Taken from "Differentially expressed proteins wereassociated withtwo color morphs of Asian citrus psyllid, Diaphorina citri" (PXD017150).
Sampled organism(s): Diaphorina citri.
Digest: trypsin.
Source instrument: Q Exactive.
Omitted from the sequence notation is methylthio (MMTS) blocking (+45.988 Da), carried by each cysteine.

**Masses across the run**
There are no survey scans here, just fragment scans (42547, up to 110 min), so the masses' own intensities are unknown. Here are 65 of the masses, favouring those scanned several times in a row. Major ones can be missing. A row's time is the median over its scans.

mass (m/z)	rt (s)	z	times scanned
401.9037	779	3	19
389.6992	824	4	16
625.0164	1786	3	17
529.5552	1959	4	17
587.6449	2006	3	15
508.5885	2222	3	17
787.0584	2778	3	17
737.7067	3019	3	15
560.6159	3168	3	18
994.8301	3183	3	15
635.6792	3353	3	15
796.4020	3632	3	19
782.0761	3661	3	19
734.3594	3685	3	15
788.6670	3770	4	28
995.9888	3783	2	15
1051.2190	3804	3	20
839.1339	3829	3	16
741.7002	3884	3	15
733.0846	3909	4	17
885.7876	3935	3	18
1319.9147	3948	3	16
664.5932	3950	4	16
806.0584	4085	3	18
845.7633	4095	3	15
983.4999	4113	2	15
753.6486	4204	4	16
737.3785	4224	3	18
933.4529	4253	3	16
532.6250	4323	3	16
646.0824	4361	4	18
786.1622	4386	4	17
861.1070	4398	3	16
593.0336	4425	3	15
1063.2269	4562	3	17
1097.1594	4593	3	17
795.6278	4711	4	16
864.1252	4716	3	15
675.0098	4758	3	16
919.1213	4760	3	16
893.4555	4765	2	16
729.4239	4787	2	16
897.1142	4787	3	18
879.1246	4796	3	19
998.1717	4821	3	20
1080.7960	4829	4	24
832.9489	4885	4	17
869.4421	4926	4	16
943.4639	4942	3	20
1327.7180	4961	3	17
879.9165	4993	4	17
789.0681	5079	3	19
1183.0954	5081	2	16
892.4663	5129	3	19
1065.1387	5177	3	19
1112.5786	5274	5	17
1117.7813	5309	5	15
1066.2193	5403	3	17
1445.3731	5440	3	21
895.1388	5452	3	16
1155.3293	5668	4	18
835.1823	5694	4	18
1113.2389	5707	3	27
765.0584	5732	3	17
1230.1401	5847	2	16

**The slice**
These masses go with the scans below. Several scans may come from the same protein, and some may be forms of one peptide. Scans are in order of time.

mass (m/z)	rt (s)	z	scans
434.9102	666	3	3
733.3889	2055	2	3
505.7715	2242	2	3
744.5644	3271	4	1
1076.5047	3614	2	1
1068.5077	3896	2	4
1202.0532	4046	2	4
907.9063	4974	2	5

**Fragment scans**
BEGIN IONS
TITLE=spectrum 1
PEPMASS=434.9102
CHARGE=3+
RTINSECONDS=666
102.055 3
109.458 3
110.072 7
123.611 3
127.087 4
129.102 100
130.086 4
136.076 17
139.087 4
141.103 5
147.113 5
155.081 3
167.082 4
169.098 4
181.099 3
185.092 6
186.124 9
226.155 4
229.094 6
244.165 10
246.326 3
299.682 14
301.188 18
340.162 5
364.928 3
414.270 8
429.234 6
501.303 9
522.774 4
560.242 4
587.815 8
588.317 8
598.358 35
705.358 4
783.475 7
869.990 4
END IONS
Putative peptide: KGGNYGKPSIGPK 0.99
Ion assignments: 129.10 (y1-H2O) | 598.36 (y6) | 301.19 (y3) | 136.08 (immonium Y) | 299.68 (y6(2+)) | 244.17 (y2) | 501.30 (y5) | 186.12 (b2) | 588.32 (y12(2+) isotope) | 587.82 (y12(2+)) | 414.27 (y4) | 783.48 (y8) | 229.09 (GGN internal) | 185.09 (PS internal) | 429.23 (p-NH3(3+)) | 147.11 (y1) | 340.16 (b4-NH3) | 169.10 (b2-NH3) | 167.08 (PS-H2O internal) | 560.24 (b6-NH3) | 130.09 (y1-NH3) | 127.09 (GP-CO internal) | 226.16 (y2-H2O) | 155.08 (GP internal)

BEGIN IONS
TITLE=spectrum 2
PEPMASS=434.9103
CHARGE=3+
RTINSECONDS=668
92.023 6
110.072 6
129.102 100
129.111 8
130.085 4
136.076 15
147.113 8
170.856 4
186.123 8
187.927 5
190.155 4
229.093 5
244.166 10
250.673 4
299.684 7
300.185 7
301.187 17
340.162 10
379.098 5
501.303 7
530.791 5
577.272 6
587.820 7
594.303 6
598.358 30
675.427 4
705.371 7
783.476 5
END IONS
Same precursor as scan 1 and at about the same time. The peaks in common include that scan's y1, y2, y3, y5, y6, y6(2+), y8 and y12(2+).
Putative peptide: KGGNYGKPSIGPK 0.99
Ion assignments: 129.10 (y1-H2O) | 598.36 (y6) | 301.19 (y3) | 136.08 (immonium Y) | 244.17 (y2) | 340.16 (b4-NH3) | 186.12 (b2) | 147.11 (y1) | 705.37 (b7) | 501.30 (y5) | 299.68 (y6(2+)) | 587.82 (y12(2+)) | 577.27 (b6) | 530.79 (y10(2+)) | 783.48 (y8) | 229.09 (GGN internal) | 130.09 (y1-NH3)

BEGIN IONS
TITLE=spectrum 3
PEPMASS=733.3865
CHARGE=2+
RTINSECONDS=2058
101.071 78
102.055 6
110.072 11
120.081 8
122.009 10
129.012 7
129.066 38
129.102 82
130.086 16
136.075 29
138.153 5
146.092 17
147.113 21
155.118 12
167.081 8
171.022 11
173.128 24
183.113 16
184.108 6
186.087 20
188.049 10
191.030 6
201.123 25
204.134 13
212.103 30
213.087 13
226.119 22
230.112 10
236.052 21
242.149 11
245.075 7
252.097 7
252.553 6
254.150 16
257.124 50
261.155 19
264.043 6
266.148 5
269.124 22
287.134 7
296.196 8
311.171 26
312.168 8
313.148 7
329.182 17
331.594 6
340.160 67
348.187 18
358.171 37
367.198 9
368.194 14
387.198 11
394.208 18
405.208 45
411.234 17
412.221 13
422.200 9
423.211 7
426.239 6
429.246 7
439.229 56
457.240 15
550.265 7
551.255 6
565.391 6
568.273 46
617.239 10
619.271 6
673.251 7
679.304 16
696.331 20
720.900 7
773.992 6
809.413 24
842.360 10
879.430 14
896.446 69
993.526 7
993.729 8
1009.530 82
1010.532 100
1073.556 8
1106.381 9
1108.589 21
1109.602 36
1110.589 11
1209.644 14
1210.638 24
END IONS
Putative peptide: AGQTVISLQYGSNK 0.99
Ion assignments: 1010.53 (y9 isotope) | 129.10 (y1-H2O) | 1009.53 (y9) | 101.07 (a2) | 896.45 (y8) | 340.16 (b4-H2O) | 439.23 (b5-H2O) | 257.12 (b3) | 568.27 (y5) | 405.21 (y4) | 129.07 (b2) | 358.17 (b4) | 212.10 (QT-H2O internal) | 136.08 (immonium Y) | 311.17 (QTV-H2O internal) | 201.12 (TV internal) | 173.13 (TV-CO internal) | 809.41 (y7) | 269.12 (GQT-H2O internal) | 1108.59 (y10) | 147.11 (y1) | 186.09 (GQ internal) | 696.33 (y6) | 261.16 (y2) | 348.19 (y3) | 329.18 (QTV internal) | 679.30 (y6-NH3) | 130.09 (y1-NH3) | 183.11 (TV-H2O internal) | 457.24 (b5) | 1209.64 (y11) | 242.15 (LQ internal) | 387.20 (y4-H2O) | 230.11 (QT internal) | 429.25 (a5) | 550.27 (y5-H2O) | 287.13 (GQT internal)

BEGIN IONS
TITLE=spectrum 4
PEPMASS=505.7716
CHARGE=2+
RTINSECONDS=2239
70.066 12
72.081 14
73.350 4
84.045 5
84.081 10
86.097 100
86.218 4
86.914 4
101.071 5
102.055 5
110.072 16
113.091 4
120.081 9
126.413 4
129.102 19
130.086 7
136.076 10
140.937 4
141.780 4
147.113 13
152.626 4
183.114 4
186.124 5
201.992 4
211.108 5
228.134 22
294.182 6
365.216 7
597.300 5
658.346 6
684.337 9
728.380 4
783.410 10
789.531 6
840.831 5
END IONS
Putative peptide: INVSTMAFK 0.99
Ion assignments: 86.10 (immonium L/I) | 228.13 (b2) | 129.10 (y1-H2O) | 72.08 (immonium V) | 147.11 (y1) | 84.08 (immonium K-NH3) | 783.41 (y7) | 120.08 (immonium F) | 684.34 (y6) | 365.22 (y3) | 130.09 (y1-NH3) | 294.18 (y2) | 211.11 (b2-NH3) | 597.30 (y5)

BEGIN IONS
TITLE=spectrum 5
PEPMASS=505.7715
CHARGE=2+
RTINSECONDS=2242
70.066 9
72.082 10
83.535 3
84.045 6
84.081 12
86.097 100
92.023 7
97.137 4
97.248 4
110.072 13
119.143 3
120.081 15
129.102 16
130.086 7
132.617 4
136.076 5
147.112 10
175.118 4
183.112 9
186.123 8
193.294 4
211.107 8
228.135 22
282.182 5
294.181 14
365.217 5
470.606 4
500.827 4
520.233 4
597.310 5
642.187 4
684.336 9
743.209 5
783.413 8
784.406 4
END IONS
The same precursor as scan 4 and at about the same time. Recurring here: scan 4's b2, y1, y2, y3, y5, y6 and y7.
Putative peptide: INVSTMAFK 0.99
Ion assignments: 86.10 (immonium L/I) | 228.14 (b2) | 129.10 (y1-H2O) | 120.08 (immonium F) | 294.18 (y2) | 84.08 (immonium K-NH3) | 72.08 (immonium V) | 147.11 (y1) | 684.34 (y6) | 211.11 (b2-NH3) | 783.41 (y7) | 130.09 (y1-NH3) | 365.22 (y3) | 597.31 (y5)

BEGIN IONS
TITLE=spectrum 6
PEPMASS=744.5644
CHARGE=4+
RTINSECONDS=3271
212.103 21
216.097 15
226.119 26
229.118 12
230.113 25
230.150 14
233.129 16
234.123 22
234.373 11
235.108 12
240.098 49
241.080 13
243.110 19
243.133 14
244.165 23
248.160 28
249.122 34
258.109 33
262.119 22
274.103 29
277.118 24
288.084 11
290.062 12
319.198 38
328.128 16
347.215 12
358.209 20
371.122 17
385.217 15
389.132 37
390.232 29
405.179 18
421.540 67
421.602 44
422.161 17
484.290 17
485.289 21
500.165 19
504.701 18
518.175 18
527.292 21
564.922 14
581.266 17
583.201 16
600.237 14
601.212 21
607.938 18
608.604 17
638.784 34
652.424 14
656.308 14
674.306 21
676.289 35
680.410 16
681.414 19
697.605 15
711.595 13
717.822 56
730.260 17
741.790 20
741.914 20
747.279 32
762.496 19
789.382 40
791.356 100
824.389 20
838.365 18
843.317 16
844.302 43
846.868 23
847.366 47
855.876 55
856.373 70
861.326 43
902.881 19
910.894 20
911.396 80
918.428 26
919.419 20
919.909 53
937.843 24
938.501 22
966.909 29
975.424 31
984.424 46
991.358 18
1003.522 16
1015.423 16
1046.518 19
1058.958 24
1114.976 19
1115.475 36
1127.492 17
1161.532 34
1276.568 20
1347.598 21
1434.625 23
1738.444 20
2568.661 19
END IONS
Putative peptide: TGDDETQNFEQEFSADDKELCHAATK 0.99
Ion assignments: 791.36 (y14(2+)) | 911.40 (y16-NH3(2+)) | 856.37 (y15(2+) isotope) | 717.82 (y13(2+)) | 855.88 (y15(2+)) | 919.91 (y16(2+)) | 240.10 (EQ-H2O internal) | 847.37 (y15-NH3(2+)) | 984.42 (y17(2+)) | 844.30 (b8-NH3) | 861.33 (b8) | 789.38 (y7) | 319.20 (y3) | 389.13 (b4) | 1115.48 (y19(2+) isotope) | 676.29 (y6) | 249.12 (FE-CO internal) | 1161.53 (y10) | 638.78 (y11(2+)) | 258.11 (EQ internal) | 747.28 (b7) | 975.42 (y17-H2O(2+)) | 390.23 (y4) | 274.10 (b3) | 248.16 (y2) | 918.43 (y8) | 230.11 (TQ internal) | 277.12 (FE internal) | 846.87 (y15-H2O(2+)) | 1434.63 (y13) | 234.12 (NF-CO internal) | 262.12 (NF internal) | 212.10 (TQ-H2O internal) | 674.31 (y12(2+)) | 527.29 (y5) | 601.21 (b6-H2O) | 1347.60 (y12) | 1276.57 (y11) | 910.89 (y16-H2O(2+)) | 1114.98 (y19(2+)) | 1046.52 (y9) | 243.11 (QN internal) | 500.17 (b5-H2O) | 518.18 (b5) | 405.18 (FEQ internal) | 991.36 (b9-NH3) | 371.12 (b4-H2O) | 581.27 (y10(2+)) | 730.26 (b7-NH3) | 843.32 (b8-H2O) | 243.13 (EL internal) | 230.15 (y2-H2O) | 235.11 (FS internal) | 288.08 (GDD internal)

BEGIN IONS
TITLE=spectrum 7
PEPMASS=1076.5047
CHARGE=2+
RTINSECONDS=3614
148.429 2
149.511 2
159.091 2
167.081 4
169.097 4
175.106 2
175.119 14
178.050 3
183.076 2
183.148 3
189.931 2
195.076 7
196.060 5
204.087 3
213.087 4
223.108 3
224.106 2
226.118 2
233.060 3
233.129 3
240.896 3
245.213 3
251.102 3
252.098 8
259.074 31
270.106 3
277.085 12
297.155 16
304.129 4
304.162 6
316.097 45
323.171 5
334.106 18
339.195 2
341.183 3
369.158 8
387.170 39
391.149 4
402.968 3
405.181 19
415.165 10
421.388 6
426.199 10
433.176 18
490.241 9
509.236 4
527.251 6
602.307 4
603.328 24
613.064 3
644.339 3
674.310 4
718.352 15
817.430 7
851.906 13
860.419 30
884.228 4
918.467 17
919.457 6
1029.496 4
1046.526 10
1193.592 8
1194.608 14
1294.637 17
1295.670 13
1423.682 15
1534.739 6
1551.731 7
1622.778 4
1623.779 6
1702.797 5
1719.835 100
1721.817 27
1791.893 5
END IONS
Putative peptide: EM[+15.9949]GVPAQETFQTVDLWER 0.99
Ion assignments: 1719.84 (y14) | 316.10 (b3-H2O) | 259.07 (b2-H2O) | 860.42 (y14(2+)) | 603.33 (y4) | 405.18 (a4) | 334.11 (b3) | 433.18 (b4) | 1294.64 (y10) | 918.47 (y7) | 297.16 (PAQ internal) | 718.35 (y5) | 1423.68 (y11) | 175.12 (y1) | 851.91 (y14-NH3(2+)) | 277.09 (b2) | 426.20 (PAQE internal) | 1046.53 (y8) | 415.17 (b4-H2O) | 490.24 (y3) | 1193.59 (y9) | 1551.73 (y12) | 1623.78 (y13 isotope) | 304.16 (y2) | 1702.80 (y14-NH3) | 1622.78 (y13) | 169.10 (PA internal) | 213.09 (b2-CH4SO) | 1029.50 (y8-NH3) | 674.31 (PAQETF internal) | 270.11 (b3-CH4SO) | 159.09 (immonium W)

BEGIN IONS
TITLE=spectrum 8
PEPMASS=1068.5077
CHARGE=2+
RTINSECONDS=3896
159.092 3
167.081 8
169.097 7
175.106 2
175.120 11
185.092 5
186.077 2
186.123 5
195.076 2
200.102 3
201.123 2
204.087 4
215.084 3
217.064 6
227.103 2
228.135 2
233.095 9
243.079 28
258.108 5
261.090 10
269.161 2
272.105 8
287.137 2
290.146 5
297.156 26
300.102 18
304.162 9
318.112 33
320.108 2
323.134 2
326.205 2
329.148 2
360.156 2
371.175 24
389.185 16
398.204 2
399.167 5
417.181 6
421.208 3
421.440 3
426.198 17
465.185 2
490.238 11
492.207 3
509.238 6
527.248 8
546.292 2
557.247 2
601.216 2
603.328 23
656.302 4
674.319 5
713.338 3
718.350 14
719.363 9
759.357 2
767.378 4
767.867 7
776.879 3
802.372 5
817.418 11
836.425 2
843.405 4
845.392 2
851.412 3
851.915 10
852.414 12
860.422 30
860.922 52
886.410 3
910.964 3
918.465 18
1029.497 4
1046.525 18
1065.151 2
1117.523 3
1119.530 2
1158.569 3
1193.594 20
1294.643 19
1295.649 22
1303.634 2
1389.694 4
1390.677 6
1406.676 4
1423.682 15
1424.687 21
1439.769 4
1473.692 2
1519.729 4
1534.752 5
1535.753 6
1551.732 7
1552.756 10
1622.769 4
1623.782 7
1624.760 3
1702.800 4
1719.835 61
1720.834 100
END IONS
Compared with scan 7, this peptide measures about 15.99 Da lighter. The peaks in common include scan 7's y8, y9, y10, y11, y12, y13, y14 and y14(2+). Moved by the same mass: scan 7's b2 to 261.09, b3 to 318.11, b4 to 417.18.
Putative peptide: EMGVPAQETFQTVDLWER 0.99
Ion assignments: 1720.83 (y14 isotope) | 1719.84 (y14) | 860.92 (y14(2+) isotope) | 318.11 (b3) | 860.42 (y14(2+)) | 243.08 (b2-H2O) | 297.16 (PAQ internal) | 603.33 (y4) | 1295.65 (y10 isotope) | 1424.69 (y11 isotope) | 1193.59 (y9) | 1294.64 (y10) | 918.47 (y7) | 1046.53 (y8) | 300.10 (b3-H2O) | 426.20 (PAQE internal) | 389.19 (a4) | 1423.68 (y11) | 718.35 (y5) | 852.41 (y14-NH3(2+) isotope) | 490.24 (y3) | 175.12 (y1) | 817.42 (y6) | 851.92 (y14-NH3(2+)) | 261.09 (b2) | 304.16 (y2) | 233.10 (a2) | 527.25 (PAQET internal) | 1623.78 (y13 isotope) | 767.87 (y12-NH3(2+)) | 1551.73 (y12) | 169.10 (PA internal) | 417.18 (b4) | 399.17 (b4-H2O) | 674.32 (PAQETF internal) | 258.11 (QE internal) | 1029.50 (y8-NH3) | 1622.77 (y13) | 767.38 (y12-H2O(2+)) | 1702.80 (y14-NH3) | 1406.68 (y11-NH3) | 851.41 (y14-H2O(2+)) | 200.10 (AQ internal) | 159.09 (immonium W) | 713.34 (b7) | 329.15 (AQE internal) | 201.12 (TV internal) | 287.14 (y2-NH3)

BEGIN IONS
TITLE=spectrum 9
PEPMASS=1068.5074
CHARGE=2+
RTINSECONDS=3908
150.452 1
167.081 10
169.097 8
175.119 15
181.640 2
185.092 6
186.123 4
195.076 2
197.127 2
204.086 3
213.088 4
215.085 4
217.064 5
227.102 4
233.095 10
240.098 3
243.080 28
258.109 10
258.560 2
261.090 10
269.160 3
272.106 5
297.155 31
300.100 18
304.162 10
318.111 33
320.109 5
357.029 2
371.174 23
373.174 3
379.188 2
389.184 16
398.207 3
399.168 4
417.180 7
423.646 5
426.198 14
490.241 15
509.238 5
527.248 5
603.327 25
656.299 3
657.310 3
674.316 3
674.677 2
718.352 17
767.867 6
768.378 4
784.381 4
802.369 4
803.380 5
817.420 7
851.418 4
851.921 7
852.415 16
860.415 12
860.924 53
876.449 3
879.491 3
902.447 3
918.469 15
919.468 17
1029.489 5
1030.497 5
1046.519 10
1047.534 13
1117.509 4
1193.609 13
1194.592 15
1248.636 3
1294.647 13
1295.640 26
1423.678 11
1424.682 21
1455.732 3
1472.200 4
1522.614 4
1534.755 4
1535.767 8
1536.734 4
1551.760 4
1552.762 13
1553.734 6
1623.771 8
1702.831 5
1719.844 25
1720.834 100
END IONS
Same precursor as scan 8 and at about the same time. The peaks in common include scan 8's y7, y8, y9, y10, y11, y12, y14 and y14(2+).
Putative peptide: EMGVPAQETFQTVDLWER 0.99
Ion assignments: 318.11 (b3) | 297.16 (PAQ internal) | 243.08 (b2-H2O) | 603.33 (y4) | 1719.84 (y14) | 300.10 (b3-H2O) | 718.35 (y5) | 389.18 (a4) | 490.24 (y3) | 175.12 (y1) | 918.47 (y7) | 426.20 (PAQE internal) | 1193.61 (y9) | 1294.65 (y10) | 860.42 (y14(2+)) | 1423.68 (y11) | 1046.52 (y8) | 233.10 (a2) | 261.09 (b2) | 304.16 (y2) | 417.18 (b4) | 817.42 (y6) | 851.92 (y14-NH3(2+)) | 767.87 (y12-NH3(2+)) | 1030.50 (y8-NH3 isotope) | 803.38 (y13-NH3(2+)) | 527.25 (PAQET internal) | 1029.49 (y8-NH3) | 1702.83 (y14-NH3) | 399.17 (b4-H2O) | 851.42 (y14-H2O(2+)) | 1551.76 (y12) | 674.32 (PAQETF internal)

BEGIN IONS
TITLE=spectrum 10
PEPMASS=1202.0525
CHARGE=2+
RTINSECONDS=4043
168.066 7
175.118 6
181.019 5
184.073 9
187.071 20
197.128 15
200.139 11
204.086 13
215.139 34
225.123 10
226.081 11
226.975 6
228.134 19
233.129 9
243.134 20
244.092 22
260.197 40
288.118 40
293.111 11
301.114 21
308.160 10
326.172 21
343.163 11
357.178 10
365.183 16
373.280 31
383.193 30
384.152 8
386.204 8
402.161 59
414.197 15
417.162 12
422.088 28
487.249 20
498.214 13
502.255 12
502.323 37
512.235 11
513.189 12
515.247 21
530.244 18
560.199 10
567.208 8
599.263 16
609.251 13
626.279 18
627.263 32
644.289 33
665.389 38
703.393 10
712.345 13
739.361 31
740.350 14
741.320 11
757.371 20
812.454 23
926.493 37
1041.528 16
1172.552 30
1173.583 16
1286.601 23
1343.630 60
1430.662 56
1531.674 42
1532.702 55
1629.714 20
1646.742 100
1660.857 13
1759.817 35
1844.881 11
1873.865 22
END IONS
Putative peptide: EITGENIDTSGNMDNFYEILK 0.99
Ion assignments: 1646.74 (y14) | 1343.63 (y11) | 402.16 (TGEN internal) | 1430.66 (y12) | 288.12 (TGE internal) | 260.20 (y2) | 665.39 (y5) | 502.32 (y4) | 926.49 (y7) | 1759.82 (y15) | 215.14 (a2) | 644.29 (b6) | 627.26 (b6-NH3) | 373.28 (y3) | 739.36 (b7-H2O) | 383.19 (b4-H2O) | 1172.55 (y9) | 1286.60 (y10) | 812.45 (y6) | 1873.87 (y16) | 244.09 (EN internal) | 301.11 (GEN internal) | 326.17 (b3-H2O) | 187.07 (GE internal) | 1629.71 (y14-NH3) | 243.13 (b2) | 757.37 (b7) | 228.13 (NI internal) | 626.28 (b6-H2O) | 530.24 (b5) | 1041.53 (y8) | 414.20 (GENI internal) | 740.35 (b7-NH3) | 512.24 (b5-H2O) | 293.11 (YE internal) | 343.16 (NID internal) | 200.14 (NI-CO internal) | 226.08 (EN-H2O internal) | 225.12 (b2-H2O) | 357.18 (ENI internal)

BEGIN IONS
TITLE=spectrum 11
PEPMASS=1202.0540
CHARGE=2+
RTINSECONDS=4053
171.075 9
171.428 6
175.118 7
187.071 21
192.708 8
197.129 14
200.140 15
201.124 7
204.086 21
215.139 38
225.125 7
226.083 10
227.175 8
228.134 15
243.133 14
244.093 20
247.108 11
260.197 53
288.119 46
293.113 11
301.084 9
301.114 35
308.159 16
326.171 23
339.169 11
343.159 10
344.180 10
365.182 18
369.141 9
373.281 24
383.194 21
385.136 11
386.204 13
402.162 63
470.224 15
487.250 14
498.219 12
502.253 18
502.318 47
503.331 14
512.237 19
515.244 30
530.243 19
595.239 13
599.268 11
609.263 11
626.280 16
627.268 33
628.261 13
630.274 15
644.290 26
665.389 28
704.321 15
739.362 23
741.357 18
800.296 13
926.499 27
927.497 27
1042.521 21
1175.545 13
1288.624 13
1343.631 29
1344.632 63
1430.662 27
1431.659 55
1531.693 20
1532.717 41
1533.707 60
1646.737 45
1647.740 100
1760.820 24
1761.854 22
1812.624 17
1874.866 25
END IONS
Same precursor as scan 10 and at about the same time. Shared peaks include scan 10's y2, y3, y4, y5, y7, y11, y12 and y14.
Putative peptide: EITGENIDTSGNMDNFYEILK 0.99
Ion assignments: 402.16 (TGEN internal) | 260.20 (y2) | 502.32 (y4) | 288.12 (TGE internal) | 1646.74 (y14) | 215.14 (a2) | 301.11 (GEN internal) | 627.27 (b6-NH3) | 1343.63 (y11) | 665.39 (y5) | 1430.66 (y12) | 926.50 (y7) | 927.50 (y7 isotope) | 644.29 (b6) | 373.28 (y3) | 326.17 (b3-H2O) | 739.36 (b7-H2O) | 383.19 (b4-H2O) | 1531.69 (y13) | 512.24 (b5-H2O) | 530.24 (b5) | 502.25 (a5) | 626.28 (b6-H2O) | 243.13 (b2) | 344.18 (b3) | 343.16 (NID internal) | 225.13 (b2-H2O)

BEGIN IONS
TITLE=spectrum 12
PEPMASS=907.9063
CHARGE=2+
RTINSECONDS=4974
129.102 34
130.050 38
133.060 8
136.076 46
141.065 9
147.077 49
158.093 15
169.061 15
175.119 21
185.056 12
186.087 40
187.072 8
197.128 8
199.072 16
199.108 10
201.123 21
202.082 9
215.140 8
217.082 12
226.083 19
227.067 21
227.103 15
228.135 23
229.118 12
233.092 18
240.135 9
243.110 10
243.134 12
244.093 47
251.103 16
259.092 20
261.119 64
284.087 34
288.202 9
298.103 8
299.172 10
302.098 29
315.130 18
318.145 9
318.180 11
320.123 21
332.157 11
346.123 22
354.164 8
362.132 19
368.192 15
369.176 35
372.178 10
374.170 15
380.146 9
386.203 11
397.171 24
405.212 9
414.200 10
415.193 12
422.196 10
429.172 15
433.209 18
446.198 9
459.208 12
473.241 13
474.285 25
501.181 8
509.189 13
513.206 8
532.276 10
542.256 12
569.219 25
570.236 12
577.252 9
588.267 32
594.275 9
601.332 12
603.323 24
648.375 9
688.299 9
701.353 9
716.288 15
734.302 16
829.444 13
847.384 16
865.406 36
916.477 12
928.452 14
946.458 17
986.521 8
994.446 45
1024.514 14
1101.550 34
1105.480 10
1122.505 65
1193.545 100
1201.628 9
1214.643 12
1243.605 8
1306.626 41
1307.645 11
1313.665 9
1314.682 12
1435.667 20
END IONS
Putative peptide: YSEELAQECLEWIR 0.99
Ion assignments: 1193.55 (y9) | 1122.51 (y8) | 136.08 (immonium Y) | 994.45 (y7) | 1306.63 (y10) | 865.41 (y6) | 588.27 (y9-H2O(2+)) | 474.29 (y3) | 603.32 (y4) | 346.12 (SEE internal) | 175.12 (y1) | 1435.67 (y11) | 362.13 (b3-H2O) | 233.09 (b2-H2O) | 847.38 (y6-H2O) | 251.10 (b2) | 158.09 (y1-NH3) | 509.19 (b4) | 459.21 (SEEL internal) | 1105.48 (y8-NH3) | 372.18 (EEL internal) | 288.20 (y2) | 380.15 (b3) | 354.16 (EEL-H2O internal)

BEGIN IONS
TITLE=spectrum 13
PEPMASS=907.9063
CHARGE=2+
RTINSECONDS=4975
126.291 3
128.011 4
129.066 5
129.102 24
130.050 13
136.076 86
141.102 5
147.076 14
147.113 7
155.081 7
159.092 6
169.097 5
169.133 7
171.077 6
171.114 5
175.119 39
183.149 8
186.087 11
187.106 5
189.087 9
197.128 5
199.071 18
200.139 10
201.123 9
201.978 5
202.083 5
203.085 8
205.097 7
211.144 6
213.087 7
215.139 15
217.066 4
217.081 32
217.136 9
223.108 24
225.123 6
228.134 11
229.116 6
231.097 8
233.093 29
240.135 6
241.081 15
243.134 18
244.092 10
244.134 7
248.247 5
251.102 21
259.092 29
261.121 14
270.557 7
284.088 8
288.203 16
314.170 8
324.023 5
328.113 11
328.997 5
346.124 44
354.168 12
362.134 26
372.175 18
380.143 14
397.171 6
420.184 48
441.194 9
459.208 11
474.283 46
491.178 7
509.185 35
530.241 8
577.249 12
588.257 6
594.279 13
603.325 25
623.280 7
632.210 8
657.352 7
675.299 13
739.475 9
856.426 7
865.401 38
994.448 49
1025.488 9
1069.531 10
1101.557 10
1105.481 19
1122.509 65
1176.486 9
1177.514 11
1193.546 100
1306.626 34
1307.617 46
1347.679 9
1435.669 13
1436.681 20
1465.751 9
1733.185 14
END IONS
Same precursor as scan 12 and at about the same time. The peaks in common include that scan's y3, y4, y6, y7, y8, y9, y10 and y11.
Putative peptide: YSEELAQECLEWIR 0.99
Ion assignments: 1193.55 (y9) | 136.08 (immonium Y) | 1122.51 (y8) | 994.45 (y7) | 474.28 (y3) | 346.12 (SEE internal) | 175.12 (y1) | 865.40 (y6) | 509.19 (b4) | 1306.63 (y10) | 217.08 (SE internal) | 233.09 (b2-H2O) | 259.09 (EE internal) | 362.13 (b3-H2O) | 603.33 (y4) | 223.11 (a2) | 251.10 (b2) | 1436.68 (y11 isotope) | 1105.48 (y8-NH3) | 243.13 (EL internal) | 372.18 (EEL internal) | 199.07 (SE-H2O internal) | 288.20 (y2) | 241.08 (EE-H2O internal) | 215.14 (EL-CO internal) | 380.14 (b3) | 675.30 (b6-H2O) | 1435.67 (y11) | 354.17 (EEL-H2O internal) | 328.11 (SEE-H2O internal) | 459.21 (SEEL internal) | 189.09 (SE-CO internal) | 231.10 (EE-CO internal) | 314.17 (ELA internal) | 491.18 (b4-H2O) | 225.12 (EL-H2O internal) | 159.09 (immonium W)

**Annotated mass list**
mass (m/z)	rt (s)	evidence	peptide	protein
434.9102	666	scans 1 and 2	KGGNYGKPSIGPK	Transgelin (A0A3Q0IKN8)
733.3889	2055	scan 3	AGQTVISLQYGSNK	Transgelin (A0A3Q0IKN8)
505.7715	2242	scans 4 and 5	INVSTMAFK	Transgelin (A0A3Q0IKN8)
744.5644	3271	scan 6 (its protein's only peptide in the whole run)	TGDDETQNFEQEFSADDKELCHAATK	Neuromodulin (A0A3Q0IMV4) (rests on one peptide)
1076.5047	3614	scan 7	EM[+15.9949]GVPAQETFQTVDLWER	Transgelin (A0A3Q0IKN8)
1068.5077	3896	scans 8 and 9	EMGVPAQETFQTVDLWER	Transgelin (A0A3Q0IKN8)
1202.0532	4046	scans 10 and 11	EITGENIDTSGNMDNFYEILK	Transgelin (A0A3Q0IKN8)
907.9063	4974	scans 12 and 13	YSEELAQECLEWIR	Transgelin (A0A3Q0IKN8)

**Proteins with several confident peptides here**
- Scans 1, 2, 3, 4, 5, 7, 8, 9, 10, 11, 12 and 13: 6 peptides of Transgelin (LOC103505812, A0A3Q0IKN8). These scans cover residues 81-115, 200-208, 222-239, 255-267 and 283-296 of its 311 residues.